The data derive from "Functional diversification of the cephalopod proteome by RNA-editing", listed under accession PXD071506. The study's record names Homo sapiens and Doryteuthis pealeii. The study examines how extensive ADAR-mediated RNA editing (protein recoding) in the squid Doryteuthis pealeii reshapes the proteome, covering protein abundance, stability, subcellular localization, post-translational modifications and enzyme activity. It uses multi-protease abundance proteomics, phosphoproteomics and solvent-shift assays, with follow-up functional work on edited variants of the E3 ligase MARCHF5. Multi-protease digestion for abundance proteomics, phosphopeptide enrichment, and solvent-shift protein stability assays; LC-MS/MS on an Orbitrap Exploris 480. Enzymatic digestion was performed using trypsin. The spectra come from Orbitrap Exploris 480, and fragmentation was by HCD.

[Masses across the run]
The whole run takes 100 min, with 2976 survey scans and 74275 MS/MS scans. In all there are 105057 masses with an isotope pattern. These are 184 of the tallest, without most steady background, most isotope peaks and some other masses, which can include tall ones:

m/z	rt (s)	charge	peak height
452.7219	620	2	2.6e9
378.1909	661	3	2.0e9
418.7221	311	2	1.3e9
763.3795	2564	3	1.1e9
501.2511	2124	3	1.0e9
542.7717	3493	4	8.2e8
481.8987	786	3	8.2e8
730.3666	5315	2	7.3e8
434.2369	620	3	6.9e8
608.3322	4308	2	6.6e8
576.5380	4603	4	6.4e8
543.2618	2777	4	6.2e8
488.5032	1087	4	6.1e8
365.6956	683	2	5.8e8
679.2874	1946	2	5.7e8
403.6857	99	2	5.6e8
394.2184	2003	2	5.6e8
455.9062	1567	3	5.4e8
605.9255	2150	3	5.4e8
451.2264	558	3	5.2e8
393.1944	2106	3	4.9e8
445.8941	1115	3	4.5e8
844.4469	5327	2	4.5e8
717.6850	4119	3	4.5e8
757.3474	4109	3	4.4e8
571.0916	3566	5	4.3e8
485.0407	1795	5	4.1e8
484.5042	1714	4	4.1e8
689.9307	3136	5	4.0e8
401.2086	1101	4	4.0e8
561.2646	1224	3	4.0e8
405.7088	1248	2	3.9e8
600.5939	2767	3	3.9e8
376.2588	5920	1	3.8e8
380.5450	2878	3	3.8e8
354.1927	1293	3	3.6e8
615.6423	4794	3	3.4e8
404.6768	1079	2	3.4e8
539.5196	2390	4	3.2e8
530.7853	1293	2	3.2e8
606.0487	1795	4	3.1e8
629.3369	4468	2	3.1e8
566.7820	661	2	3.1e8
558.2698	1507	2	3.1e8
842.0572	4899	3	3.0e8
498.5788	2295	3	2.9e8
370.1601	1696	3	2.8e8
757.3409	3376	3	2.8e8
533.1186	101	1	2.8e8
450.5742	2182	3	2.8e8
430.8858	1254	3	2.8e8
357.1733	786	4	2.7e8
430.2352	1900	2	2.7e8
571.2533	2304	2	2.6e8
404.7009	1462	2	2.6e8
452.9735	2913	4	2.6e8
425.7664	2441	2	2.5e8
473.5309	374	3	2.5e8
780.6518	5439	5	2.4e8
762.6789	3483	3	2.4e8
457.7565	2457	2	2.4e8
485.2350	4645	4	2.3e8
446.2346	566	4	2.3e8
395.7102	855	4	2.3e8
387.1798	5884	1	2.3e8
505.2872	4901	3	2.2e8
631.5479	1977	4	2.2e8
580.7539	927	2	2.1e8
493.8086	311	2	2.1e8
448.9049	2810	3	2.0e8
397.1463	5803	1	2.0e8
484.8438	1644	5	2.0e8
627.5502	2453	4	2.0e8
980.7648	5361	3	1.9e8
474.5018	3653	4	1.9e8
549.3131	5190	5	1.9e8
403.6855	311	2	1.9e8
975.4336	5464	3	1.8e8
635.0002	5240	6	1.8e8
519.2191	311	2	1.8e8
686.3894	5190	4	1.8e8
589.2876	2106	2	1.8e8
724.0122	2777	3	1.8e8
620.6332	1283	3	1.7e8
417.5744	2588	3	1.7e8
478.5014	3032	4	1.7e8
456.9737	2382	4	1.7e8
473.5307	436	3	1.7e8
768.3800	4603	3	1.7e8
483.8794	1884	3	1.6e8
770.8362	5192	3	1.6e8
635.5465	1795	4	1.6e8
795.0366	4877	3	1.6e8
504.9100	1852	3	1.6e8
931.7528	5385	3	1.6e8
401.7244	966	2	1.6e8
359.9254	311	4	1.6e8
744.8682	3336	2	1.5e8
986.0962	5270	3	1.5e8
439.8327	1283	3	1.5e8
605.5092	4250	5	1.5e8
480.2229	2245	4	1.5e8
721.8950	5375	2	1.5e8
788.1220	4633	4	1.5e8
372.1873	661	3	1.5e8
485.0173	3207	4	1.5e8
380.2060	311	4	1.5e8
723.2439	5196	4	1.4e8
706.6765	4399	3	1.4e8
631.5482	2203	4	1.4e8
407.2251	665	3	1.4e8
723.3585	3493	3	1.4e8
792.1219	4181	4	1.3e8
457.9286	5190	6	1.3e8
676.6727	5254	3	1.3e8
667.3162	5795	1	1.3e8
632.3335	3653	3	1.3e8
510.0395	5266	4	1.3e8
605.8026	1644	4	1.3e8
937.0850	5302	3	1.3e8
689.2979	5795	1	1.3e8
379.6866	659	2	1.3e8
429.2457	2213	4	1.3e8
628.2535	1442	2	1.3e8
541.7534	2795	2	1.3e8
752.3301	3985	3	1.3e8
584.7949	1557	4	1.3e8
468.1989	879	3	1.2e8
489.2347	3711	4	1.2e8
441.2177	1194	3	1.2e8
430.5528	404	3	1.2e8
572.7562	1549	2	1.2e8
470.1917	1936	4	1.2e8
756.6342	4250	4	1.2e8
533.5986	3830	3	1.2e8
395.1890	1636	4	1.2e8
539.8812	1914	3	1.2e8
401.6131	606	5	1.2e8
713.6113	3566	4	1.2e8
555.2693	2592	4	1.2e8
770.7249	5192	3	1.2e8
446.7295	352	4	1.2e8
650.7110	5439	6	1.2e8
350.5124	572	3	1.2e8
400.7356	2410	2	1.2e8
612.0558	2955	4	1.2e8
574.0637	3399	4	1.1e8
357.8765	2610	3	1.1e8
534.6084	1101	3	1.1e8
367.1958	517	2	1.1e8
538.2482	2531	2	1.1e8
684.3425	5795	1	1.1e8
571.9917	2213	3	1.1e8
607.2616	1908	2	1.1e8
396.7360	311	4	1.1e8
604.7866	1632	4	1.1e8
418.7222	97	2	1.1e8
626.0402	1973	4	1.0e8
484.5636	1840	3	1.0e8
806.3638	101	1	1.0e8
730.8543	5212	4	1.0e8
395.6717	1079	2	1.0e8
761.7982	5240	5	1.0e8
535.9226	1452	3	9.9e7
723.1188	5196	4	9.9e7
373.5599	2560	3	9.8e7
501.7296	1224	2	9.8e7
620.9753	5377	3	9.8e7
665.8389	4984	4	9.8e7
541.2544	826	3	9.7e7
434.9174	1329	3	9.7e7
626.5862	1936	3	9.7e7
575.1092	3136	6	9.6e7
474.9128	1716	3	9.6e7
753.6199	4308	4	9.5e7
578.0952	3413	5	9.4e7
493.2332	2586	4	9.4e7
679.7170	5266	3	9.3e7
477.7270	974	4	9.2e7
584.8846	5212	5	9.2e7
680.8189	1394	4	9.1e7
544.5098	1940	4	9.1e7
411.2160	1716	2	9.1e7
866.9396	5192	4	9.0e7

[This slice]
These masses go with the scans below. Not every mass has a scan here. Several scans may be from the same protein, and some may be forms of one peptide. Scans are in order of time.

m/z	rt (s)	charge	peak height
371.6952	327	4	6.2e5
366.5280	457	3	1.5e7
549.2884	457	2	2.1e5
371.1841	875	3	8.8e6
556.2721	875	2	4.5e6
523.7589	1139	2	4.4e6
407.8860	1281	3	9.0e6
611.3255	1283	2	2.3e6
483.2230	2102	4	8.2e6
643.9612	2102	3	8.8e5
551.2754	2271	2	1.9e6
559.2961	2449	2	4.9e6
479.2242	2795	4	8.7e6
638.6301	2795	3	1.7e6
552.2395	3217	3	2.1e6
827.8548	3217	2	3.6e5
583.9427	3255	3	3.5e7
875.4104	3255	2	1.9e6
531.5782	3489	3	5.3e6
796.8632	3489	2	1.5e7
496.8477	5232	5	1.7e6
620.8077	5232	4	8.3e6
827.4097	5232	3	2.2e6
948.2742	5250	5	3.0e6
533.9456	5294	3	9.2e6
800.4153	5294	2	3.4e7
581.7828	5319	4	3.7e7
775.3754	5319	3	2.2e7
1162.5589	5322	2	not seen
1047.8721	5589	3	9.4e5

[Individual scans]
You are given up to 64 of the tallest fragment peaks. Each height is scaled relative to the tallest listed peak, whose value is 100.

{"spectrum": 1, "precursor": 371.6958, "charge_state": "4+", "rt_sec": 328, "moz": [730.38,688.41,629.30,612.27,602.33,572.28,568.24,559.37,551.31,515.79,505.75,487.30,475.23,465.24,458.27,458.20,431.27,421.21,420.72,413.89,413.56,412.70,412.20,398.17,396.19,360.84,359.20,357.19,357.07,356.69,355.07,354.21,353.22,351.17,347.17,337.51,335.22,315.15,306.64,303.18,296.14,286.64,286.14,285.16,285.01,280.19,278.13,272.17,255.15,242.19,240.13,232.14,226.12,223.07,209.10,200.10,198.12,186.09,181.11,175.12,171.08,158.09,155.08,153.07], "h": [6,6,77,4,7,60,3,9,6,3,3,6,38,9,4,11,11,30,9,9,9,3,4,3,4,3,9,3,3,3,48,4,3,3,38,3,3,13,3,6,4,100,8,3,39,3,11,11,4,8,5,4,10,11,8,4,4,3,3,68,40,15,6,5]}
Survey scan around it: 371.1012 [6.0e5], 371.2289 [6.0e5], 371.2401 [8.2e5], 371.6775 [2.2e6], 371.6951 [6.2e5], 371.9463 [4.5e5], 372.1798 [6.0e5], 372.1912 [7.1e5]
Likeliest peptide: SSAHAN(+0.98)NLEKKQR [likely]; alternatively SSAHANN(+0.98)LEKKQR [long shot]
Fragment assignments (top candidate): 175.12 is y1; 303.18 is y2; 431.27 is y3; 559.37 is y4; 280.19 is y4++; 688.41 is y5; 458.27 is y7++; 515.79 is y8++; 551.31 is y9++; 413.56 is y10+++; 158.09 is y1-NH3; 413.89 is y10+++ isotope

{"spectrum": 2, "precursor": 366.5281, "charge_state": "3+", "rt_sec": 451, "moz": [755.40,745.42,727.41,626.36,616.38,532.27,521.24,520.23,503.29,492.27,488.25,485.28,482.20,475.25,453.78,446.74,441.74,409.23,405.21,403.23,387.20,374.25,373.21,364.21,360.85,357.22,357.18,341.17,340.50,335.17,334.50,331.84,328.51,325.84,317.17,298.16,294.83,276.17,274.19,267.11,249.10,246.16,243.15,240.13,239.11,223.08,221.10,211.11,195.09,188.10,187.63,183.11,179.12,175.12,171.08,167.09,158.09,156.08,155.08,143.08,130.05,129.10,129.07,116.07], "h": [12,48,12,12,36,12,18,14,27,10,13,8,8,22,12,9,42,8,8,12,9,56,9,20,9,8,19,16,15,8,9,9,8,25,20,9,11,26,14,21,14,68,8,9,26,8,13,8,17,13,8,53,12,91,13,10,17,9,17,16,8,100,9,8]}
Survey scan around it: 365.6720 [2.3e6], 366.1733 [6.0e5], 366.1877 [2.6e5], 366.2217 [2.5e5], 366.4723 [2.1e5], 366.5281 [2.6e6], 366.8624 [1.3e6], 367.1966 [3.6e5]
Likeliest peptide: NTHELEKAR [near certain]
Fragment assignments: 175.12 is y1; 246.16 is y2; 374.25 is y3; 187.63 is y3++; 503.29 is y4; 616.38 is y5; 745.42 is y6; 373.21 is y6++; 441.74 is y7++; 294.83 is y7+++; 492.27 is y8++; 328.51 is y8+++; 482.20 is b4; 158.09 is y1-NH3; 357.22 is y3-NH3; 179.12 is y3-NH3++; 485.28 is y4-H2O; 243.15 is y4-H2O++; 727.41 is y6-H2O; 364.21 is y6-H2O++; 188.10 is a2; 360.85 is prec-NH3+++; 221.10 is int(TH-H2O); 239.11 is int(TH); 249.10 is int(HE-H2O); 267.11 is int(HE)

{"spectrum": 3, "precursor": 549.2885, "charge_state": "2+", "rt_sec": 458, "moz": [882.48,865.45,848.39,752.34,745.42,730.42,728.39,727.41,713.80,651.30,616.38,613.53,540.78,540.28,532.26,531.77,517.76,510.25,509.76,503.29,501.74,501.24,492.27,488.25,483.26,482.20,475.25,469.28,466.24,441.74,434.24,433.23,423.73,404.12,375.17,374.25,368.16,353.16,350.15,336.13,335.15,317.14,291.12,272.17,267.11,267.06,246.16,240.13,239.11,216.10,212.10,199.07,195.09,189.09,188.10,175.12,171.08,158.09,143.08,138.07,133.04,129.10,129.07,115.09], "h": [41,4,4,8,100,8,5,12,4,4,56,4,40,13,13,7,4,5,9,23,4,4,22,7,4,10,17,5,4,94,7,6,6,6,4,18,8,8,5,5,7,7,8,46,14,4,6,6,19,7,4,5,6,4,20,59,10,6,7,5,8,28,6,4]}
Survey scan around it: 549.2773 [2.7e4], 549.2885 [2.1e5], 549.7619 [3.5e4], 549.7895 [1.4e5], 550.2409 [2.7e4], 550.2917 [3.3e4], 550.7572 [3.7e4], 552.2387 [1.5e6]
Same neutral mass as scan 2, at another charge and at about the same time. Shared peaks include that scan's y1, y2, y3, y4, y5, y6, y7++ and y8++.
Likeliest peptide: NTHELEKAR [near certain]
Fragment assignments: 175.12 is y1; 246.16 is y2; 374.25 is y3; 503.29 is y4; 616.38 is y5; 745.42 is y6; 882.48 is y7; 441.74 is y7++; 492.27 is y8++; 216.10 is b2; 353.16 is b3; 482.20 is b4; 158.09 is y1-NH3; 727.41 is y6-H2O; 728.39 is y6-NH3; 865.45 is y7-NH3; 433.23 is y7-NH3++; 483.26 is y8-H2O++; 199.07 is b2-NH3; 335.15 is b3-H2O; 336.13 is b3-NH3; 188.10 is a2; 540.28 is prec-H2O++; 540.78 is prec-NH3++; 239.11 is int(TH); 267.11 is int(HE); 350.15 is int(THE-H2O); 368.16 is int(THE)

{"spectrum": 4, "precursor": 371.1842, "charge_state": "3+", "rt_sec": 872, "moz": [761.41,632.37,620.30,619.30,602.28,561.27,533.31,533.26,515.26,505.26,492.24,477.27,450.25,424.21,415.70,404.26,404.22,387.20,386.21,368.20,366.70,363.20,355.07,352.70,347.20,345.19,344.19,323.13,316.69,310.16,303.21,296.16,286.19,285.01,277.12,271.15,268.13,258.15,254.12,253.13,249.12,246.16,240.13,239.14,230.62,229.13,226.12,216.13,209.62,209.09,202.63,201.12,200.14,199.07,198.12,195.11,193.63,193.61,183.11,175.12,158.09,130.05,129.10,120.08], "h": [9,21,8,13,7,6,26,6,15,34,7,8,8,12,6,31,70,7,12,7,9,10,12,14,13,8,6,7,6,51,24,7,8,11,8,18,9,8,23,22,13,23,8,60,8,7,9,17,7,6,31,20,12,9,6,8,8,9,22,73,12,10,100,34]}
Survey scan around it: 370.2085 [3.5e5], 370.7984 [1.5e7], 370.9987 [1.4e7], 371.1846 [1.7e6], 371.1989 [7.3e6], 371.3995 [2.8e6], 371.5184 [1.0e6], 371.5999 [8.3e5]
Likeliest peptide: SKFESEGTAR [near certain]
Fragment assignments: 175.12 is y1; 246.16 is y2; 347.20 is y3; 404.22 is y4; 533.26 is y5; 620.30 is y6; 216.13 is b2; 363.20 is b3; 492.24 is b4; 158.09 is y1-NH3; 229.13 is y2-NH3; 386.21 is y4-H2O; 387.20 is y4-NH3; 193.61 is y4-H2O++; 515.26 is y5-H2O; 602.28 is y6-H2O; 198.12 is b2-H2O; 345.19 is b3-H2O; 561.27 is b5-H2O; 120.08 is imm F

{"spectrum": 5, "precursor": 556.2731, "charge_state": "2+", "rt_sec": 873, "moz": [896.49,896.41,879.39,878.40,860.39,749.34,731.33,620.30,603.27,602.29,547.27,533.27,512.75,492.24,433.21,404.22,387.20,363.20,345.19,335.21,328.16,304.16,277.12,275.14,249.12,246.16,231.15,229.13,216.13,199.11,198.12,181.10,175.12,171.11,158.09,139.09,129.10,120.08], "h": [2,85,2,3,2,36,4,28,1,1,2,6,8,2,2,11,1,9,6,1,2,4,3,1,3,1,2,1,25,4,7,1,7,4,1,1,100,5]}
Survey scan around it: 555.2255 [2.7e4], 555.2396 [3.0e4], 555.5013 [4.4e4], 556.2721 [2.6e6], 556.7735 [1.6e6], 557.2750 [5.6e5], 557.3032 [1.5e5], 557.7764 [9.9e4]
Same neutral mass as scan 4, at another charge and at about the same time. The peaks in common include that scan's b2, b3, b4, y1, y2, y4, y5 and y6.
Likeliest peptide: SKFESEGTAR [near certain]
Fragment assignments: 175.12 is y1; 246.16 is y2; 404.22 is y4; 533.27 is y5; 620.30 is y6; 749.34 is y7; 896.41 is y8; 512.75 is y9++; 216.13 is b2; 363.20 is b3; 492.24 is b4; 158.09 is y1-NH3; 229.13 is y2-NH3; 387.20 is y4-NH3; 602.29 is y6-H2O; 603.27 is y6-NH3; 731.33 is y7-H2O; 878.40 is y8-H2O; 879.39 is y8-NH3; 198.12 is b2-H2O; 199.11 is b2-NH3; 345.19 is b3-H2O; 335.21 is a3; 547.27 is prec-H2O++; 249.12 is int(FE-CO); 277.12 is int(FE); 120.08 is imm F

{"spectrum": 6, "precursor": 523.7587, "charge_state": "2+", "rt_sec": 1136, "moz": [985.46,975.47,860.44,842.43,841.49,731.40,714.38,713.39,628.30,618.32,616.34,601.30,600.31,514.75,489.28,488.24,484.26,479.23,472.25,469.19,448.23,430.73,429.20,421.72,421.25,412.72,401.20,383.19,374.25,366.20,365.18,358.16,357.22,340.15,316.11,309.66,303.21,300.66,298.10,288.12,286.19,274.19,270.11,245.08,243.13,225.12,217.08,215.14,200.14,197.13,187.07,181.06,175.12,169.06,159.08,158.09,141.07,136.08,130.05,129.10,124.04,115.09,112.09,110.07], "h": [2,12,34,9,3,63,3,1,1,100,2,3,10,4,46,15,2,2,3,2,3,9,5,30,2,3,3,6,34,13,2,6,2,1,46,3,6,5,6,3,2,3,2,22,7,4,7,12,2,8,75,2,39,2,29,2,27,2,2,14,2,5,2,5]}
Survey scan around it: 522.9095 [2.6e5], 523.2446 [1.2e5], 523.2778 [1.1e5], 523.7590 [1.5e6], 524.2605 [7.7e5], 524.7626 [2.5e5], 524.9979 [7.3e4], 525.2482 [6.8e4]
Likeliest peptide: ADELEDAKR [near certain]
Fragment assignments: 175.12 is y1; 303.21 is y2; 374.25 is y3; 489.28 is y4; 618.32 is y5; 309.66 is y5++; 731.40 is y6; 366.20 is y6++; 860.44 is y7; 430.73 is y7++; 975.47 is y8; 488.24 is y8++; 187.07 is b2; 316.11 is b3; 429.20 is b4; 158.09 is y1-NH3; 286.19 is y2-NH3; 357.22 is y3-NH3; 472.25 is y4-NH3; 600.31 is y5-H2O; 601.30 is y5-NH3; 300.66 is y5-H2O++; 713.39 is y6-H2O; 714.38 is y6-NH3; 842.43 is y7-H2O; 421.72 is y7-H2O++; 479.23 is y8-H2O++; 169.06 is b2-H2O; 298.10 is b3-H2O; 159.08 is a2; 288.12 is a3; 401.20 is a4; 514.75 is prec-H2O++; 200.14 is int(AK); 215.14 is int(EL-CO); 217.08 is int(DE-CO); 225.12 is int(EL-H2O); 243.13 is int(EL); 245.08 is int(DE); 340.15 is int(DEL-H2O); 358.16 is int(DEL); 112.09 is imm R-NH3

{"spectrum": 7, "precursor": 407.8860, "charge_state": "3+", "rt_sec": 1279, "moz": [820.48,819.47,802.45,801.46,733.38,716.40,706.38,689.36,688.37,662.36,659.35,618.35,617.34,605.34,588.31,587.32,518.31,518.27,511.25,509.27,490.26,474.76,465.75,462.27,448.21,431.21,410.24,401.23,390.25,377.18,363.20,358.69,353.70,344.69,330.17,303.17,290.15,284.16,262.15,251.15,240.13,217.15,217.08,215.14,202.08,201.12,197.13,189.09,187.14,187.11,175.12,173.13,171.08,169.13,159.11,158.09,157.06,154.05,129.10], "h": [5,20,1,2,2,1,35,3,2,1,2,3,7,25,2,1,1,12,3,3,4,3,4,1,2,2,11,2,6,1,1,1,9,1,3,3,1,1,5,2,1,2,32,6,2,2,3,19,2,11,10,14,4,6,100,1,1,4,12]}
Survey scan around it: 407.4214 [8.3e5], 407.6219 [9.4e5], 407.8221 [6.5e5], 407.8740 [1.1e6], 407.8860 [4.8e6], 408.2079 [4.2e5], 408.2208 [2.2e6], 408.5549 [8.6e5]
Likeliest peptide: SVSELTSQKSR [near certain]
Fragment assignments: 175.12 is y1; 262.15 is y2; 390.25 is y3; 605.34 is y5; 303.17 is y5++; 706.38 is y6; 353.70 is y6++; 819.47 is y7; 410.24 is y7++; 474.76 is y8++; 187.11 is b2; 158.09 is y1-NH3; 587.32 is y5-H2O; 588.31 is y5-NH3; 688.37 is y6-H2O; 689.36 is y6-NH3; 344.69 is y6-H2O++; 801.46 is y7-H2O; 802.45 is y7-NH3; 401.23 is y7-H2O++; 465.75 is y8-H2O++; 509.27 is y9-H2O++; 159.11 is a2; 171.08 is int(TS-H2O); 187.14 is int(LT-CO); 189.09 is int(TS); 197.13 is int(LT-H2O); 215.14 is int(LT); 217.08 is int(SE); 330.17 is int(SEL); 431.21 is int(SELT)

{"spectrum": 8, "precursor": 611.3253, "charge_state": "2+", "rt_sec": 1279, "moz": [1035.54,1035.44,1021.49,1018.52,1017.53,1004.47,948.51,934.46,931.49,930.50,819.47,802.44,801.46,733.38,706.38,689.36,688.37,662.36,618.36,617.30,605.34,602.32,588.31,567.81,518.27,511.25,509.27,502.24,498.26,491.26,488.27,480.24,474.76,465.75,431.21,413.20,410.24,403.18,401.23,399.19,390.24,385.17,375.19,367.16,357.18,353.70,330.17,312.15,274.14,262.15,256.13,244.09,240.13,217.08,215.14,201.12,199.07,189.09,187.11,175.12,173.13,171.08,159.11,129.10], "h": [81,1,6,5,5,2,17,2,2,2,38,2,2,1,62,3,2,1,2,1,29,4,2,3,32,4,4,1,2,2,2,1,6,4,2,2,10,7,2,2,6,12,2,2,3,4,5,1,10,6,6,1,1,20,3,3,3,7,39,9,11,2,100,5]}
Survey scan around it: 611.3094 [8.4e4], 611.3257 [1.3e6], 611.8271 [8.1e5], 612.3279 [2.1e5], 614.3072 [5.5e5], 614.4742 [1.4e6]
Same neutral mass as scan 7, in a different charge state and at about the same time. Shared peaks include that scan's y2, y3, y5, y6, y6++, y7, y7++ and y8++.
Likeliest peptide: SVSELTSQKSR [near certain]
Fragment assignments: 175.12 is y1; 262.15 is y2; 390.24 is y3; 605.34 is y5; 706.38 is y6; 353.70 is y6++; 819.47 is y7; 410.24 is y7++; 948.51 is y8; 474.76 is y8++; 1035.54 is y9; 518.27 is y9++; 567.81 is y10++; 187.11 is b2; 274.14 is b3; 403.18 is b4; 588.31 is y5-NH3; 688.37 is y6-H2O; 689.36 is y6-NH3; 801.46 is y7-H2O; 802.44 is y7-NH3; 401.23 is y7-H2O++; 930.50 is y8-H2O; 931.49 is y8-NH3; 465.75 is y8-H2O++; 1017.53 is y9-H2O; 1018.52 is y9-NH3; 509.27 is y9-H2O++; 256.13 is b3-H2O; 385.17 is b4-H2O; 498.26 is b5-H2O; 159.11 is a2; 375.19 is a4; 602.32 is prec-H2O++; 171.08 is int(TS-H2O); 189.09 is int(TS); 199.07 is int(SE-H2O); 215.14 is int(LT); 217.08 is int(SE); 312.15 is int(SEL-H2O); 330.17 is int(SEL); 431.21 is int(SELT)

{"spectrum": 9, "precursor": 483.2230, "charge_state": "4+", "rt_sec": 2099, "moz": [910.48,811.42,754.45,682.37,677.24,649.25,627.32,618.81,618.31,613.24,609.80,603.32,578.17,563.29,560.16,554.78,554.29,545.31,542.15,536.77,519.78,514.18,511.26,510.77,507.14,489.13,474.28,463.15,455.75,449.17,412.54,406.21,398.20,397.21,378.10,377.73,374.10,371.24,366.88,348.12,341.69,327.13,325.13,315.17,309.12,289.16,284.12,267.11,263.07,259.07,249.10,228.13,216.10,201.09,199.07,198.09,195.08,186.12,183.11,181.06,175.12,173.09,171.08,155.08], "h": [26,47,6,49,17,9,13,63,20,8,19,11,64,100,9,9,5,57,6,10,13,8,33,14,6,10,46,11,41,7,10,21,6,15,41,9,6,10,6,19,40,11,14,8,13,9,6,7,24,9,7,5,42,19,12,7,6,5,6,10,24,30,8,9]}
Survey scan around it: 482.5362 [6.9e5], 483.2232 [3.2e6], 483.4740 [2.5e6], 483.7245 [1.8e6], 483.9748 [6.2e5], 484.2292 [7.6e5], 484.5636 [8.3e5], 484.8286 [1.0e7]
Likeliest peptide: AEM(+15.99)DDVQSQVEHAGKNR [near certain]
Fragment assignments: 175.12 is y1; 289.16 is y2; 474.28 is y4; 545.31 is y5; 682.37 is y6; 341.69 is y6++; 811.42 is y7; 406.21 is y7++; 910.48 is y8; 455.75 is y8++; 519.78 is y9++; 563.29 is y10++; 627.32 is y11++; 201.09 is b2; 348.12 is b3; 463.15 is b4; 578.17 is b5; 677.24 is b6; 397.21 is y7-H2O++; 510.77 is y9-H2O++; 511.26 is y9-NH3++; 554.78 is y10-NH3++; 618.31 is y11-H2O++; 618.81 is y11-NH3++; 284.12 is b3-CH4SO; 514.18 is b5-CH4SO; 560.16 is b5-H2O; 613.24 is b6-CH4SO; 173.09 is a2; 649.25 is a6; 186.12 is int(GK); 198.09 is int(QS-H2O); 216.10 is int(QS); 228.13 is int(VQ); 249.10 is int(EH-H2O); 263.07 is int(M(+15.99)D); 267.11 is int(EH); 315.17 is int(VQS); 378.10 is int(M(+15.99)DD); 507.14 is int(EM(+15.99)DD)

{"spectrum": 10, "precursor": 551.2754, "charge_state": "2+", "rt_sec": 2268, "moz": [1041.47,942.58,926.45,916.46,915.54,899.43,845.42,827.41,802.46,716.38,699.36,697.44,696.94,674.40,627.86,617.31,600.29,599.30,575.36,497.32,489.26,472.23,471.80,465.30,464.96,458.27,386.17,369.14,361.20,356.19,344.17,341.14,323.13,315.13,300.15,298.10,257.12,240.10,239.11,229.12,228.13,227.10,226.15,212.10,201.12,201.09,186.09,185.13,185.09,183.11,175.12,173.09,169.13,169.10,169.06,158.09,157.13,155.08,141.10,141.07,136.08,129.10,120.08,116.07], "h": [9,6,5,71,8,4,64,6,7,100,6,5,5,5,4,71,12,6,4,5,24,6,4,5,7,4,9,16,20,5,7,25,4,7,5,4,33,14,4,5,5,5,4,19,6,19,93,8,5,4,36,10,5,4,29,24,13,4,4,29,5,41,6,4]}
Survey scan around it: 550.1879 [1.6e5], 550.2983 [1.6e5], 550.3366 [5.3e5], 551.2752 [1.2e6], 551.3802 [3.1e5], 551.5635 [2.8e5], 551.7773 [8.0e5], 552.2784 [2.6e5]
Likeliest peptide: ANAEVQQWR [near certain]
Fragment assignments: 175.12 is y1; 361.20 is y2; 489.26 is y3; 617.31 is y4; 716.38 is y5; 845.42 is y6; 916.46 is y7; 186.09 is b2; 257.12 is b3; 386.17 is b4; 344.17 is y2-NH3; 472.23 is y3-NH3; 599.30 is y4-H2O; 600.29 is y4-NH3; 699.36 is y5-NH3; 827.41 is y6-H2O; 899.43 is y7-NH3; 169.06 is b2-NH3; 239.11 is b3-H2O; 240.10 is b3-NH3; 369.14 is b4-NH3; 158.09 is a2; 173.09 is int(AE-CO); 201.09 is int(AE); 201.12 is int(EV-CO); 228.13 is int(VQ); 229.12 is int(EV); 300.15 is int(AEV); 315.13 is int(NAE); 356.19 is int(VQQ)

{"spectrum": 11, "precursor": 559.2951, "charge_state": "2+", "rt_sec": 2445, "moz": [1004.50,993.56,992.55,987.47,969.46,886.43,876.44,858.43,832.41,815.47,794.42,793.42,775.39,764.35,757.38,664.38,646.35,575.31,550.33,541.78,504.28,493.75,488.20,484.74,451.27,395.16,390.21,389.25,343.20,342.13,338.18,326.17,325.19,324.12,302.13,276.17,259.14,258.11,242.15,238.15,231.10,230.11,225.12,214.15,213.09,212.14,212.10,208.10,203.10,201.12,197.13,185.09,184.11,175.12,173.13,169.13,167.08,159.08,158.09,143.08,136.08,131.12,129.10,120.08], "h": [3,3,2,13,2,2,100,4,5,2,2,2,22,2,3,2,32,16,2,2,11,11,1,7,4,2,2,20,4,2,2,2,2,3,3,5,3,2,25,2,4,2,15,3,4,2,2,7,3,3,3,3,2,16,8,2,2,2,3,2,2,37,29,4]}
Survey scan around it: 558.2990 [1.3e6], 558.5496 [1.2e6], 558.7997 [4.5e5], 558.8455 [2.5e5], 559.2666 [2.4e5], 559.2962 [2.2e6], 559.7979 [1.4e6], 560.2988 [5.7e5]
Likeliest peptide: LQTEAADLTR [near certain]
Fragment assignments: 175.12 is y1; 276.17 is y2; 389.25 is y3; 504.28 is y4; 575.31 is y5; 646.35 is y6; 775.39 is y7; 876.44 is y8; 1004.50 is y9; 242.15 is b2; 343.20 is b3; 158.09 is y1-NH3; 259.14 is y2-NH3; 757.38 is y7-H2O; 858.43 is y8-H2O; 987.47 is y9-NH3; 493.75 is y9-H2O++; 225.12 is b2-NH3; 325.19 is b3-H2O; 326.17 is b3-NH3; 214.15 is a2; 143.08 is int(AA); 203.10 is int(TE-CO); 212.10 is int(QT-H2O); 213.09 is int(TE-H2O); 230.11 is int(QT); 231.10 is int(TE); 258.11 is int(AAD); 302.13 is int(TEA)

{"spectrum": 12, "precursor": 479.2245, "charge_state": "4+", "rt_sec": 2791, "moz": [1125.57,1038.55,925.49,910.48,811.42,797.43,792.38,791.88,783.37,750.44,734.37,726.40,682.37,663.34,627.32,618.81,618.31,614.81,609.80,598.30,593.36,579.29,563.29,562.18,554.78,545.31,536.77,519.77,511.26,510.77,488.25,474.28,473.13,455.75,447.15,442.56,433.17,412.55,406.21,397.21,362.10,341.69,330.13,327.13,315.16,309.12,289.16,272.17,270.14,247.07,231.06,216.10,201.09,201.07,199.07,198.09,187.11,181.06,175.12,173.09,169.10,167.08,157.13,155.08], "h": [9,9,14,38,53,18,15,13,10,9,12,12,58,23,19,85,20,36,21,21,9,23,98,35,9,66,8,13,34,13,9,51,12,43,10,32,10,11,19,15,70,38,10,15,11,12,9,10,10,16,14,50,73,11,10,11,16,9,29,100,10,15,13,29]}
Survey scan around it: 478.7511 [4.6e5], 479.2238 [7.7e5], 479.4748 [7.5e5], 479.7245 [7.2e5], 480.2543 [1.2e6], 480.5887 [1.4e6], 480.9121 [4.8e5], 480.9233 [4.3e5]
Against scan 9, this peptide measures about 15.99 Da lighter. Recurring here: scan 9's y6++, y7, y7++, y8, y8++, y9++, y10++ and y11++. Shifted by that mass: that scan's b4 to 447.15, b5 to 562.18.
Likeliest peptide: AEMDDVQSQVEHAGKNR [near certain]
Fragment assignments: 175.12 is y1; 289.16 is y2; 474.28 is y4; 545.31 is y5; 682.37 is y6; 341.69 is y6++; 811.42 is y7; 406.21 is y7++; 910.48 is y8; 455.75 is y8++; 1038.55 is y9; 519.77 is y9++; 1125.57 is y10; 563.29 is y10++; 627.32 is y11++; 734.37 is y13++; 791.88 is y14++; 201.09 is b2; 447.15 is b4; 562.18 is b5; 397.21 is y7-H2O++; 510.77 is y9-H2O++; 511.26 is y9-NH3++; 554.78 is y10-NH3++; 618.31 is y11-H2O++; 618.81 is y11-NH3++; 783.37 is y14-NH3++; 173.09 is a2; 198.09 is int(QS-H2O); 216.10 is int(QS); 231.06 is int(DD); 247.07 is int(MD); 315.16 is int(VQS); 330.13 is int(DDV); 362.10 is int(MDD); 792.38 is y14++ isotope

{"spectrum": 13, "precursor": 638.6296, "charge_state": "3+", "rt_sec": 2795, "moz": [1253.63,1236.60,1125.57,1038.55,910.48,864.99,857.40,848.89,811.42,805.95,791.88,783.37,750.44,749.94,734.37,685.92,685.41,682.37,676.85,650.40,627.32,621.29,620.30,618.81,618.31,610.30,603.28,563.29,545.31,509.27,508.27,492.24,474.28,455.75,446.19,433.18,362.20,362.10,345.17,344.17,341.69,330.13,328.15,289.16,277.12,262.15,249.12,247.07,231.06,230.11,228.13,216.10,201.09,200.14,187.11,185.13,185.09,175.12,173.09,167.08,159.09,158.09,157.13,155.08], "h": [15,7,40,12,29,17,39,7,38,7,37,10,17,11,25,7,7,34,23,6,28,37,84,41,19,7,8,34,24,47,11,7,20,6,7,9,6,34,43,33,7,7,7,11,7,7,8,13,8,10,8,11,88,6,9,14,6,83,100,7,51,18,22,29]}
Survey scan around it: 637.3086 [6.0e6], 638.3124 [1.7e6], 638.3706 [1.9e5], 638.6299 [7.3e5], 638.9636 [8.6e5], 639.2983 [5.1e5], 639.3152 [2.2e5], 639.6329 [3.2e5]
The same neutral mass as scan 12, in a different charge state and at about the same time. Shared peaks include scan 12's y8, y8++, y9, y10, y10++, y11++, y13++ and y14++.
Likeliest peptide: AEMDDVQSQVEHAGKNR [near certain]
Fragment assignments: 175.12 is y1; 289.16 is y2; 474.28 is y4; 545.31 is y5; 682.37 is y6; 341.69 is y6++; 811.42 is y7; 910.48 is y8; 455.75 is y8++; 1038.55 is y9; 1125.57 is y10; 563.29 is y10++; 1253.63 is y11; 627.32 is y11++; 676.85 is y12++; 734.37 is y13++; 791.88 is y14++; 857.40 is y15++; 201.09 is b2; 158.09 is y1-NH3; 1236.60 is y11-NH3; 618.31 is y11-H2O++; 618.81 is y11-NH3++; 783.37 is y14-NH3++; 848.89 is y15-NH3++; 173.09 is a2; 200.14 is int(VQ-CO); 216.10 is int(QS); 228.13 is int(VQ); 231.06 is int(DD); 247.07 is int(MD); 330.13 is int(DDV); 362.10 is int(MDD)

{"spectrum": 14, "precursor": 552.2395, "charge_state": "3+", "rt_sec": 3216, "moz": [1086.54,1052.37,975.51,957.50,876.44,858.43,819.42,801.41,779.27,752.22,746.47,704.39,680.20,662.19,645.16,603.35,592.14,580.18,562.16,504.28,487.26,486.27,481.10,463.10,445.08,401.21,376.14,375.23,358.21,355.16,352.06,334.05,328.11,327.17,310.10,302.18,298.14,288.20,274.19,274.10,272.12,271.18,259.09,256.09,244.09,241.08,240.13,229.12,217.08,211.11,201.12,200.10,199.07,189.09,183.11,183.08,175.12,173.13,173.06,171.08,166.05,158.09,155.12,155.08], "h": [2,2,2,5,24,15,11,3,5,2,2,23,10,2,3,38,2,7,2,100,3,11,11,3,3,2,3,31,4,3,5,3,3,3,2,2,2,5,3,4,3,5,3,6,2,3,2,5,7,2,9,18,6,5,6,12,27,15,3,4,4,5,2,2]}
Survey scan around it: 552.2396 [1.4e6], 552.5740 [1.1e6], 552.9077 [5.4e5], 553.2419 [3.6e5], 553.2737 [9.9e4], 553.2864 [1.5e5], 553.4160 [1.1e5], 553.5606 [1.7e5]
Likeliest peptide: AQC(+119.00)EEVGDTVESLR [very likely]
Fragment assignments: 175.12 is y1; 288.20 is y2; 375.23 is y3; 504.28 is y4; 603.35 is y5; 302.18 is y5++; 704.39 is y6; 819.42 is y7; 876.44 is y8; 975.51 is y9; 200.10 is b2; 680.20 is b5; 779.27 is b6; 1052.37 is b9; 158.09 is y1-NH3; 271.18 is y2-NH3; 358.21 is y3-NH3; 486.27 is y4-H2O; 801.41 is y7-H2O; 401.21 is y7-H2O++; 858.43 is y8-H2O; 957.50 is y9-H2O; 1086.54 is y10-H2O; 183.08 is b2-NH3; 662.19 is b5-H2O; 173.06 is int(GD); 173.13 is int(TV-CO); 183.11 is int(TV-H2O); 189.09 is int(DT-CO); 199.07 is int(DT-H2O); 201.12 is int(TV); 211.11 is int(EV-H2O); 217.08 is int(DT); 229.12 is int(EV); 241.08 is int(EE-H2O); 256.09 is int(GDT-H2O); 259.09 is int(EE); 272.12 is int(VGD); 274.10 is int(GDT); 334.05 is int(C(+119.00)E-H2O); 352.06 is int(C(+119.00)E); 463.10 is int(C(+119.00)EE-H2O); 481.10 is int(C(+119.00)EE); 580.18 is int(C(+119.00)EEV)

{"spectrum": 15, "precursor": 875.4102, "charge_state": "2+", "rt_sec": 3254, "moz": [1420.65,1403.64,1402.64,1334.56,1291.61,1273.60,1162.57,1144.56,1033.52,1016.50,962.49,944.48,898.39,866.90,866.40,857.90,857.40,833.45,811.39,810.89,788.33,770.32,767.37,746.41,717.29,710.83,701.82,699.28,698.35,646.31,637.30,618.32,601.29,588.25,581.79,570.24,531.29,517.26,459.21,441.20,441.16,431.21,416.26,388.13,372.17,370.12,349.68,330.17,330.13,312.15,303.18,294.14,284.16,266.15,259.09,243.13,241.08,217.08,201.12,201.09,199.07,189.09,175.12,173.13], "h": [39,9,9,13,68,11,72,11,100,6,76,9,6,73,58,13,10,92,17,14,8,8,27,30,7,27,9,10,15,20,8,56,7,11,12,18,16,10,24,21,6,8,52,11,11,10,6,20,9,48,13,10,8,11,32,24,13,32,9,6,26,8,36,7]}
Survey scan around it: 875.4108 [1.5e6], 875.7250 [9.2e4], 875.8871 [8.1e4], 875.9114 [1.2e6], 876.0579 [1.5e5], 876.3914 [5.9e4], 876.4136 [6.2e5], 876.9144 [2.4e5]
Likeliest peptide: ESLEEEAESKSDLQR [near certain]
Fragment assignments: 175.12 is y1; 303.18 is y2; 416.26 is y3; 531.29 is y4; 618.32 is y5; 746.41 is y6; 833.45 is y7; 962.49 is y8; 1033.52 is y9; 517.26 is y9++; 1162.57 is y10; 581.79 is y10++; 1291.61 is y11; 646.31 is y11++; 1420.65 is y12; 710.83 is y12++; 767.37 is y13++; 810.89 is y14++; 217.08 is b2; 330.17 is b3; 459.21 is b4; 588.25 is b5; 717.29 is b6; 788.33 is b7; 1334.56 is b12; 601.29 is y5-NH3; 944.48 is y8-H2O; 1016.50 is y9-NH3; 1144.56 is y10-H2O; 1273.60 is y11-H2O; 637.30 is y11-H2O++; 1402.64 is y12-H2O; 701.82 is y12-H2O++; 199.07 is b2-H2O; 312.15 is b3-H2O; 441.20 is b4-H2O; 570.24 is b5-H2O; 699.28 is b6-H2O; 770.32 is b7-H2O; 189.09 is a2; 431.21 is a4; 866.40 is prec-H2O++; 173.13 is int(SL-CO); 201.09 is int(EA); 201.12 is int(SL); 241.08 is int(EE-H2O); 243.13 is int(LE); 259.09 is int(EE); 330.13 is int(EEA); 370.12 is int(EEE-H2O); 372.17 is int(LEE); 388.13 is int(EEE); 811.39 is y14++ isotope; 866.90 is prec-H2O++ isotope; 1403.64 is y12-H2O isotope

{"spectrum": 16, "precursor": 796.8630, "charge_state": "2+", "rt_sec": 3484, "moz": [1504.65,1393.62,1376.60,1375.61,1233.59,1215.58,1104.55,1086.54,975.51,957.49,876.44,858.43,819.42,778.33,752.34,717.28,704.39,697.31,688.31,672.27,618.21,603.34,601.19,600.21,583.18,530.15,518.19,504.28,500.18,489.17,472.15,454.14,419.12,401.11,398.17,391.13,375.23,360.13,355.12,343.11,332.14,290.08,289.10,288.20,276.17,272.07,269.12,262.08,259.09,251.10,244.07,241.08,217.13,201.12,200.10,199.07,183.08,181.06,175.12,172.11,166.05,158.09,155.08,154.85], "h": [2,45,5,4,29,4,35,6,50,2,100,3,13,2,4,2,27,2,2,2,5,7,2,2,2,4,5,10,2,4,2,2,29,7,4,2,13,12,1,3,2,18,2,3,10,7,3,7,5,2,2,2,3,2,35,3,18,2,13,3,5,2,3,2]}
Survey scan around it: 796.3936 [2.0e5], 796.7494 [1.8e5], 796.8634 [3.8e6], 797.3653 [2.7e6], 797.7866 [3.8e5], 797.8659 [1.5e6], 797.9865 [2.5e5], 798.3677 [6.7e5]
Against scan 14, this peptide measures about 61.99 Da lighter. Recurring here: scan 14's y2, y3, y4, y5, y6, y7, y8 and y9. Shifted by that mass: scan 14's b5 to 618.21, b6 to 717.28.
Likeliest peptide: AQC(+57.02)EEVGDTVESLR [near certain]
Fragment assignments: 175.12 is y1; 288.20 is y2; 375.23 is y3; 504.28 is y4; 603.34 is y5; 704.39 is y6; 819.42 is y7; 876.44 is y8; 975.51 is y9; 1104.55 is y10; 1233.59 is y11; 1393.62 is y12; 697.31 is y12++; 200.10 is b2; 360.13 is b3; 489.17 is b4; 618.21 is b5; 717.28 is b6; 158.09 is y1-NH3; 858.43 is y8-H2O; 957.49 is y9-H2O; 1086.54 is y10-H2O; 1215.58 is y11-H2O; 1375.61 is y12-H2O; 1376.60 is y12-NH3; 688.31 is y12-H2O++; 1504.65 is y13-NH3; 752.34 is y13-H2O++; 183.08 is b2-NH3; 343.11 is b3-NH3; 472.15 is b4-NH3; 600.21 is b5-H2O; 601.19 is b5-NH3; 172.11 is a2; 332.14 is a3; 201.12 is int(TV); 241.08 is int(EE-H2O); 259.09 is int(EE); 262.08 is int(C(+57.02)E-CO); 272.07 is int(C(+57.02)E-H2O); 289.10 is int(QC(+57.02)); 290.08 is int(C(+57.02)E); 401.11 is int(C(+57.02)EE-H2O); 419.12 is int(C(+57.02)EE); 518.19 is int(C(+57.02)EEV)

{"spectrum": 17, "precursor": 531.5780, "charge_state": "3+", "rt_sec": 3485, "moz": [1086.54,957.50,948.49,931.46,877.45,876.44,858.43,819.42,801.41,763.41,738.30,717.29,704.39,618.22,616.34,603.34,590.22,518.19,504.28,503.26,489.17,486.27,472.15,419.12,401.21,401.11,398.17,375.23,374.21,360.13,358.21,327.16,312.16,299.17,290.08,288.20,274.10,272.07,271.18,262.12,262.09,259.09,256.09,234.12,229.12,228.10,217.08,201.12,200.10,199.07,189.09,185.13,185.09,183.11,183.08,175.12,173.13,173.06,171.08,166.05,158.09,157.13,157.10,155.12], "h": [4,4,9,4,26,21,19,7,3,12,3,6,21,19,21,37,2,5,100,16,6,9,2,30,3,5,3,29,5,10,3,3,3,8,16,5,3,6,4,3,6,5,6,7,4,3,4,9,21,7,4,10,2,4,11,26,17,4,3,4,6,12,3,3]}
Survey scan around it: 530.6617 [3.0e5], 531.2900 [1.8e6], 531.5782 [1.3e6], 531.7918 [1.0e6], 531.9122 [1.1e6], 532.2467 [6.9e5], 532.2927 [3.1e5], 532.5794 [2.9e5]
Same neutral mass as scan 16, at another charge and at about the same time. Shared peaks include scan 16's y1, y2, y3, y4, y5, y6, y7 and y8.
Likeliest peptide: AQC(+57.02)EEVGDTVESLR [near certain]
Fragment assignments: 175.12 is y1; 288.20 is y2; 375.23 is y3; 504.28 is y4; 603.34 is y5; 704.39 is y6; 819.42 is y7; 876.44 is y8; 200.10 is b2; 360.13 is b3; 489.17 is b4; 618.22 is b5; 717.29 is b6; 158.09 is y1-NH3; 271.18 is y2-NH3; 358.21 is y3-NH3; 486.27 is y4-H2O; 801.41 is y7-H2O; 401.21 is y7-H2O++; 858.43 is y8-H2O; 957.50 is y9-H2O; 1086.54 is y10-H2O; 183.08 is b2-NH3; 472.15 is b4-NH3; 590.22 is a5; 157.10 is int(VG); 173.06 is int(GD); 173.13 is int(TV-CO); 183.11 is int(TV-H2O); 189.09 is int(DT-CO); 199.07 is int(DT-H2O); 201.12 is int(TV); 217.08 is int(DT); 229.12 is int(EV); 256.09 is int(GDT-H2O); 259.09 is int(EE); 262.09 is int(C(+57.02)E-CO); 272.07 is int(C(+57.02)E-H2O); 274.10 is int(GDT); 290.08 is int(C(+57.02)E); 401.11 is int(C(+57.02)EE-H2O); 419.12 is int(C(+57.02)EE); 518.19 is int(C(+57.02)EEV)

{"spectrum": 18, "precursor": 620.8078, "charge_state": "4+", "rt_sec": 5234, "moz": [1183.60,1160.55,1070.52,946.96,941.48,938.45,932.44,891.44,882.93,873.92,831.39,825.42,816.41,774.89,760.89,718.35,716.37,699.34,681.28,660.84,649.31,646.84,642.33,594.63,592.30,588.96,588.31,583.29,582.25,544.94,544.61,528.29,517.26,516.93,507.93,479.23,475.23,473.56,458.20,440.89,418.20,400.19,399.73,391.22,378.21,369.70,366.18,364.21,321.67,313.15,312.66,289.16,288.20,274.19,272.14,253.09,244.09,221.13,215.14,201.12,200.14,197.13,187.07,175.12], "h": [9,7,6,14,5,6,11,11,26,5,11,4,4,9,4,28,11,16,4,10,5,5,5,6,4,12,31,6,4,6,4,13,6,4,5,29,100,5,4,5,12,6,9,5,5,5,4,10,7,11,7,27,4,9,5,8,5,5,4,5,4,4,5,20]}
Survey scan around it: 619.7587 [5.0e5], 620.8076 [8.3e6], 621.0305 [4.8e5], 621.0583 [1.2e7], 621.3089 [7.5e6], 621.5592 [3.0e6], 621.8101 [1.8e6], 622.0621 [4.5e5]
Likeliest peptide: RENKNLADEIHDLTDQLGEGGR [near certain]
Fragment assignments: 175.12 is y1; 289.16 is y3; 418.20 is y4; 475.23 is y5; 588.31 is y6; 716.37 is y7; 831.39 is y8; 932.44 is y9; 1160.55 is y11; 649.31 is y12++; 400.19 is b3; 528.29 is b4; 642.33 is b5; 321.67 is b5++; 378.21 is b6++; 941.48 is b8; 1070.52 is b9; 1183.60 is b10; 592.30 is b10++; 660.84 is b11++; 440.89 is b11+++; 718.35 is b12++; 479.23 is b12+++; 774.89 is b13++; 516.93 is b13+++; 825.42 is b14++; 882.93 is b15++; 588.96 is b15+++; 946.96 is b16++; 272.14 is y3-NH3; 458.20 is y5-NH3; 699.34 is y7-NH3; 312.66 is b5-H2O++; 313.15 is b5-NH3++; 369.70 is b6-NH3++; 816.41 is b14-H2O++; 873.92 is b15-H2O++; 938.45 is b16-NH3++; 187.07 is int(AD); 197.13 is int(LT-H2O); 215.14 is int(LT); 244.09 is int(EN); 253.09 is int(HD); 366.18 is int(IHD); 517.26 is b13+++ isotope

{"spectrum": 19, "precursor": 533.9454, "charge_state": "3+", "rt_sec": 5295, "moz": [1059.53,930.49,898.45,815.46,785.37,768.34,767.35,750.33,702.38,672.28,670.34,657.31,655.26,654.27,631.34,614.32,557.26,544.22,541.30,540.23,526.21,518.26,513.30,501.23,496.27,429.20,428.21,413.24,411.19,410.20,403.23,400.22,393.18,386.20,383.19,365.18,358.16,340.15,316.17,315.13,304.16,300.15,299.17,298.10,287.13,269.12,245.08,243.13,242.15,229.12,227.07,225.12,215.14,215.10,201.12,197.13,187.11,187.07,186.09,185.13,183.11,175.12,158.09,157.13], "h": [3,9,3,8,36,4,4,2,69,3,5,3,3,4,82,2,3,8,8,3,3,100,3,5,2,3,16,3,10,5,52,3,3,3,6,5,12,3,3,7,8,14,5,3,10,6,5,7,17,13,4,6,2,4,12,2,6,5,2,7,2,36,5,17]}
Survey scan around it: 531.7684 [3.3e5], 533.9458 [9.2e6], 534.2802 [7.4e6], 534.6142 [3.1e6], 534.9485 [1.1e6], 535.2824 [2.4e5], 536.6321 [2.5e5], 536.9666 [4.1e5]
Likeliest peptide: LQGELEDLAIDVER [near certain]
Fragment assignments: 175.12 is y1; 304.16 is y2; 403.23 is y3; 518.26 is y4; 631.34 is y5; 316.17 is y5++; 702.38 is y6; 815.46 is y7; 930.49 is y8; 1059.53 is y9; 242.15 is b2; 299.17 is b3; 428.21 is b4; 541.30 is b5; 670.34 is b6; 785.37 is b7; 898.45 is b8; 158.09 is y1-NH3; 287.13 is y2-NH3; 386.20 is y3-NH3; 501.23 is y4-NH3; 614.32 is y5-NH3; 225.12 is b2-NH3; 410.20 is b4-H2O; 411.19 is b4-NH3; 767.35 is b7-H2O; 768.34 is b7-NH3; 400.22 is a4; 513.30 is a5; 157.13 is int(LA-CO); 185.13 is int(LA); 186.09 is int(QG); 187.07 is int(GE); 187.11 is int(DV-CO); 201.12 is int(DL-CO); 215.10 is int(DV); 215.14 is int(EL-CO); 227.07 is int(ED-H2O); 229.12 is int(DL); 243.13 is int(EL); 245.08 is int(ED); 300.15 is int(GEL); 315.13 is int(QGE); 340.15 is int(LED-H2O); 358.16 is int(LED); 413.24 is int(DLAI); 429.20 is int(GELE)

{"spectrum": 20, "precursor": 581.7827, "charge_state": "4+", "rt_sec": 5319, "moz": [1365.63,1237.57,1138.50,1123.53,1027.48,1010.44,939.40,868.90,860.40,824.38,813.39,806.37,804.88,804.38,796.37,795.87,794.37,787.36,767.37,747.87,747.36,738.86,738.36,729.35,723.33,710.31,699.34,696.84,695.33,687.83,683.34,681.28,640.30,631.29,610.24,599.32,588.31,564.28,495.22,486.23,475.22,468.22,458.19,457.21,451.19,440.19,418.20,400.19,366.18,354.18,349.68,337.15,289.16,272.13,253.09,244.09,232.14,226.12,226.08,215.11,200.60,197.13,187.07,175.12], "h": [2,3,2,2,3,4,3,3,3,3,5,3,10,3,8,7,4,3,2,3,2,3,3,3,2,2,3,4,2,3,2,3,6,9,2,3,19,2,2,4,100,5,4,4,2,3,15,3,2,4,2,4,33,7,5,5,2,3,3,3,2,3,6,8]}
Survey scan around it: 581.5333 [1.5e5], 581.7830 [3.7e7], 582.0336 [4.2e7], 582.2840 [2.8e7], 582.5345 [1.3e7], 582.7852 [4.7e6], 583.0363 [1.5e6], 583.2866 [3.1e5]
Compared with scan 18, this peptide measures about 156.10 Da lighter. The peaks in common include scan 18's y1, y3, y4, y5 and y6. Moved by the same mass, divided by the ion's charge: scan 18's b3 to 244.09 (b2 here), b5 to 486.23 (b4 here), b12++ to 640.30 (b11++ here), b13++ to 696.84 (b12++ here), b14++ to 747.36 (b13++ here).
Likeliest peptide: ENKNLADEIHDLTDQLGEGGR [near certain]
Fragment assignments: 175.12 is y1; 232.14 is y2; 289.16 is y3; 418.20 is y4; 475.22 is y5; 588.31 is y6; 244.09 is b2; 486.23 is b4; 640.30 is b11++; 696.84 is b12++; 747.36 is b13++; 804.88 is b14++; 868.90 is b15++; 215.11 is y2-NH3; 272.13 is y3-NH3; 400.19 is y4-H2O; 200.60 is y4-H2O++; 457.21 is y5-H2O; 458.19 is y5-NH3; 699.34 is y7-NH3; 349.68 is y7-H2O++; 813.39 is y8-H2O; 226.08 is b2-H2O; 354.18 is b3-H2O; 468.22 is b4-H2O; 767.37 is b7-H2O; 631.29 is b11-H2O++; 687.83 is b12-H2O++; 738.36 is b13-H2O++; 738.86 is b13-NH3++; 795.87 is b14-H2O++; 796.37 is b14-NH3++; 860.40 is b15-NH3++; 187.07 is int(AD); 253.09 is int(HD); 366.18 is int(IHD); 495.22 is int(DEIH); 747.87 is b13++ isotope

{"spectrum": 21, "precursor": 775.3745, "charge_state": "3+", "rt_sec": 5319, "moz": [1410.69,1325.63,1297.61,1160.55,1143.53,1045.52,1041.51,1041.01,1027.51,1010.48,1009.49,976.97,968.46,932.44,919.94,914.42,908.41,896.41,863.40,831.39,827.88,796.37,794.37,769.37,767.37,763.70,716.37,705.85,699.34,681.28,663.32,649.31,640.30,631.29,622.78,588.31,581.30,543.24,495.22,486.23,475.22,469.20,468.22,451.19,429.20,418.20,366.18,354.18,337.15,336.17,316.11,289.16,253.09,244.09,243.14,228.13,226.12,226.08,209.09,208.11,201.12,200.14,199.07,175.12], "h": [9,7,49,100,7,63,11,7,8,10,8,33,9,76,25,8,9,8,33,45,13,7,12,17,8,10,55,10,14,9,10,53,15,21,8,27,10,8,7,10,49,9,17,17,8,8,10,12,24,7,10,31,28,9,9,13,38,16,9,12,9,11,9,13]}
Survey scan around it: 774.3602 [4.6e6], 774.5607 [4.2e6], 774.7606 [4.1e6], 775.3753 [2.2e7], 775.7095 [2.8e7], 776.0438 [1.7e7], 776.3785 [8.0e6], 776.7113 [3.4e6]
Same neutral mass as scan 20, in a different charge state and at about the same time. Recurring here: that scan's b2, b4, b11++, y1, y3, y4, y5 and y6.
Likeliest peptide: ENKNLADEIHDLTDQLGEGGR [near certain]
Fragment assignments: 175.12 is y1; 289.16 is y3; 418.20 is y4; 475.22 is y5; 588.31 is y6; 716.37 is y7; 831.39 is y8; 932.44 is y9; 1045.52 is y10; 1160.55 is y11; 1297.61 is y12; 649.31 is y12++; 1410.69 is y13; 705.85 is y13++; 827.88 is y15++; 863.40 is y16++; 919.94 is y17++; 976.97 is y18++; 1041.01 is y19++; 244.09 is b2; 486.23 is b4; 914.42 is b8; 1027.51 is b9; 640.30 is b11++; 699.34 is y7-NH3; 1143.53 is y11-NH3; 968.46 is y18-NH3++; 226.08 is b2-H2O; 354.18 is b3-H2O; 468.22 is b4-H2O; 469.20 is b4-NH3; 581.30 is b5-H2O; 767.37 is b7-H2O; 896.41 is b8-H2O; 1009.49 is b9-H2O; 1010.48 is b9-NH3; 631.29 is b11-H2O++; 796.37 is b14-NH3++; 769.37 is prec-H2O+++; 200.14 is int(NL-CO); 228.13 is int(NL); 243.14 is int(NK); 253.09 is int(HD); 316.11 is int(ADE); 366.18 is int(IHD); 429.20 is int(LADE); 495.22 is int(DEIH); 1041.51 is y19++ isotope

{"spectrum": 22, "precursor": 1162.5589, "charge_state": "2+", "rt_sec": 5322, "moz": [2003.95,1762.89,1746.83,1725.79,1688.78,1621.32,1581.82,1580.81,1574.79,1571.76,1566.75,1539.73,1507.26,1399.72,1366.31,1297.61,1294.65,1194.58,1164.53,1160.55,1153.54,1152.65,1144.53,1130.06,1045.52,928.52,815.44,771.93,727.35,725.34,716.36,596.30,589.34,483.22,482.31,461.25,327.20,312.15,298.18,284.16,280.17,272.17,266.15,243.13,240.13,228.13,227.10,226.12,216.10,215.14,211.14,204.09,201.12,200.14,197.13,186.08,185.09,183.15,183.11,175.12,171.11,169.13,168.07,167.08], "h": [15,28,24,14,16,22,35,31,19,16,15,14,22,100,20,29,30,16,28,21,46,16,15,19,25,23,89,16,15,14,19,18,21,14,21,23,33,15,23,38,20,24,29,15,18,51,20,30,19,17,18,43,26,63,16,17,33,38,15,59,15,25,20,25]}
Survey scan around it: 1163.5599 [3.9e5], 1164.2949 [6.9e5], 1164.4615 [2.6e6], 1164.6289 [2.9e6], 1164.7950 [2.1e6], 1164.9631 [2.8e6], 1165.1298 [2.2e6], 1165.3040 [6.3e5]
The same neutral mass as scan 21, at another charge and at about the same time. The peaks in common include that scan's y1, y7, y10, y11 and y12.
Likeliest peptide: ENKNLADEIHDLTDQLGEGGR [very likely]
Fragment assignments: 175.12 is y1; 716.36 is y7; 1045.52 is y10; 1160.55 is y11; 1297.61 is y12; 1539.73 is y14; 1725.79 is y16; 216.10 is a2; 1153.54 is prec-H2O++

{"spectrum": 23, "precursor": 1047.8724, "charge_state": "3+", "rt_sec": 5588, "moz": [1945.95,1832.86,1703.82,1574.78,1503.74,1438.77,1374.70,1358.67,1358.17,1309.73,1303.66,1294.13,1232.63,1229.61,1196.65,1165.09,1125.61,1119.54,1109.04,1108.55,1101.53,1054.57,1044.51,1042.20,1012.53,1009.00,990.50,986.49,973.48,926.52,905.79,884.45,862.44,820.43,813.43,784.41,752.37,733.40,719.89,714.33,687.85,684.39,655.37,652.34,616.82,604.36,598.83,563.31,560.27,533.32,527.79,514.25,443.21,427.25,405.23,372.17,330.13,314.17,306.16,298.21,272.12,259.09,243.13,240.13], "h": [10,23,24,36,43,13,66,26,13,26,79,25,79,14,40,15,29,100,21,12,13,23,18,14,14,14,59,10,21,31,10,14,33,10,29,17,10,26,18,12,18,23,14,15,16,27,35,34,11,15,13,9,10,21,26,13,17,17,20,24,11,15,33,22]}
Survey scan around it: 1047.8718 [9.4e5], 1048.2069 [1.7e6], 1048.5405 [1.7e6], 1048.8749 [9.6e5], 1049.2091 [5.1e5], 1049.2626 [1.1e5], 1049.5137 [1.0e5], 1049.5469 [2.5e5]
Likeliest peptide: LALEKEELQAALEEAEAALEQEEAKVMR [near certain]
Fragment assignments: 306.16 is y2; 405.23 is y3; 533.32 is y4; 604.36 is y5; 733.40 is y6; 862.44 is y7; 990.50 is y8; 1119.54 is y9; 560.27 is y9++; 1232.63 is y10; 616.82 is y10++; 1303.66 is y11; 652.34 is y11++; 1374.70 is y12; 687.85 is y12++; 1503.74 is y13; 752.37 is y13++; 1574.78 is y14; 1703.82 is y15; 1832.86 is y16; 1945.95 is y17; 973.48 is y17++; 1009.00 is y18++; 1044.51 is y19++; 1108.55 is y20++; 1165.09 is y21++; 1229.61 is y22++; 1294.13 is y23++; 1358.17 is y24++; 986.49 is y26+++; 298.21 is b3; 427.25 is b4; 684.39 is b6; 813.43 is b7; 926.52 is b8; 1054.57 is b9; 527.79 is b9++; 1125.61 is b10; 563.31 is b10++; 1196.65 is b11; 598.83 is b11++; 1309.73 is b12; 655.37 is b12++; 1438.77 is b13; 719.89 is b13++; 784.41 is b14++; 884.45 is b16++; 1101.53 is y9-H2O; 1042.20 is prec-NH3+++; 243.13 is int(LE); 259.09 is int(EE); 272.12 is int(AEA); 314.17 is int(ALE); 330.13 is int(EEA); 372.17 is int(EEL); 443.21 is int(ALEE); 1109.04 is y20++ isotope; 1358.67 is y24++ isotope

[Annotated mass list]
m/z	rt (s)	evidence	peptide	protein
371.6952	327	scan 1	SSAHAN(+0.98)NLEKKQR (site uncertain)	MYH
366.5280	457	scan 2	NTHELEKAR	MYH
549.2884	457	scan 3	NTHELEKAR	MYH
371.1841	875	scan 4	SKFESEGTAR	MYH
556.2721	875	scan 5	SKFESEGTAR	MYH
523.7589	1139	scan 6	ADELEDAKR	MYH
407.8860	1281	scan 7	SVSELTSQKSR	MYH
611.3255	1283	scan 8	SVSELTSQKSR	MYH
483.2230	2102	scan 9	AEM(+15.99)DDVQSQVEHAGKNR	MYH
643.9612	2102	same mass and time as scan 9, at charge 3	AEM(+15.99)DDVQSQVEHAGKNR	MYH
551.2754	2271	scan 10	ANAEVQQWR	MYH
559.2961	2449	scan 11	LQTEAADLTR	MYH
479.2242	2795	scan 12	AEMDDVQSQVEHAGKNR	MYH
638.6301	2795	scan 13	AEMDDVQSQVEHAGKNR	MYH
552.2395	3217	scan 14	AQC(+119.00)EEVGDTVESLR	MYH
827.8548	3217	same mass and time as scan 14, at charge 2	AQC(+119.00)EEVGDTVESLR	MYH
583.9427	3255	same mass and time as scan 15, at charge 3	ESLEEEAESKSDLQR	MYH
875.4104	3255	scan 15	ESLEEEAESKSDLQR	MYH
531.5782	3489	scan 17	AQC(+57.02)EEVGDTVESLR	MYH
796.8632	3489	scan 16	AQC(+57.02)EEVGDTVESLR	MYH
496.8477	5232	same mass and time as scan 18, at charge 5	RENKNLADEIHDLTDQLGEGGR	MYH
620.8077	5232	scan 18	RENKNLADEIHDLTDQLGEGGR	MYH
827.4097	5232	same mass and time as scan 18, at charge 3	RENKNLADEIHDLTDQLGEGGR	MYH
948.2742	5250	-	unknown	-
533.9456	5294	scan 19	LQGELEDLAIDVER	MYH
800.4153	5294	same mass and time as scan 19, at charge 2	LQGELEDLAIDVER	MYH
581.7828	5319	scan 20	ENKNLADEIHDLTDQLGEGGR	MYH
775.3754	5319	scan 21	ENKNLADEIHDLTDQLGEGGR	MYH
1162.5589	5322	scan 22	ENKNLADEIHDLTDQLGEGGR	MYH
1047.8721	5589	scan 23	LALEKEELQAALEEAEAALEQEEAKVMR	MYH

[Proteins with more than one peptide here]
- Scans 1, 2, 3, 4, 5, 6, 7, 8, 9, 10, 11, 12, 13, 14, 15, 16, 17, 18, 19, 20, 21, 22 and 23: 14 peptides of Myosin heavy chain isoform C (MYH, G4V4Y8, Doryteuthis pealeii). These scans cover residues 1226-1242, 1269-1289, 1345-1359, 1364-1391, 1421-1447, 1486-1530 and 1533-1560 of its 1948 residues.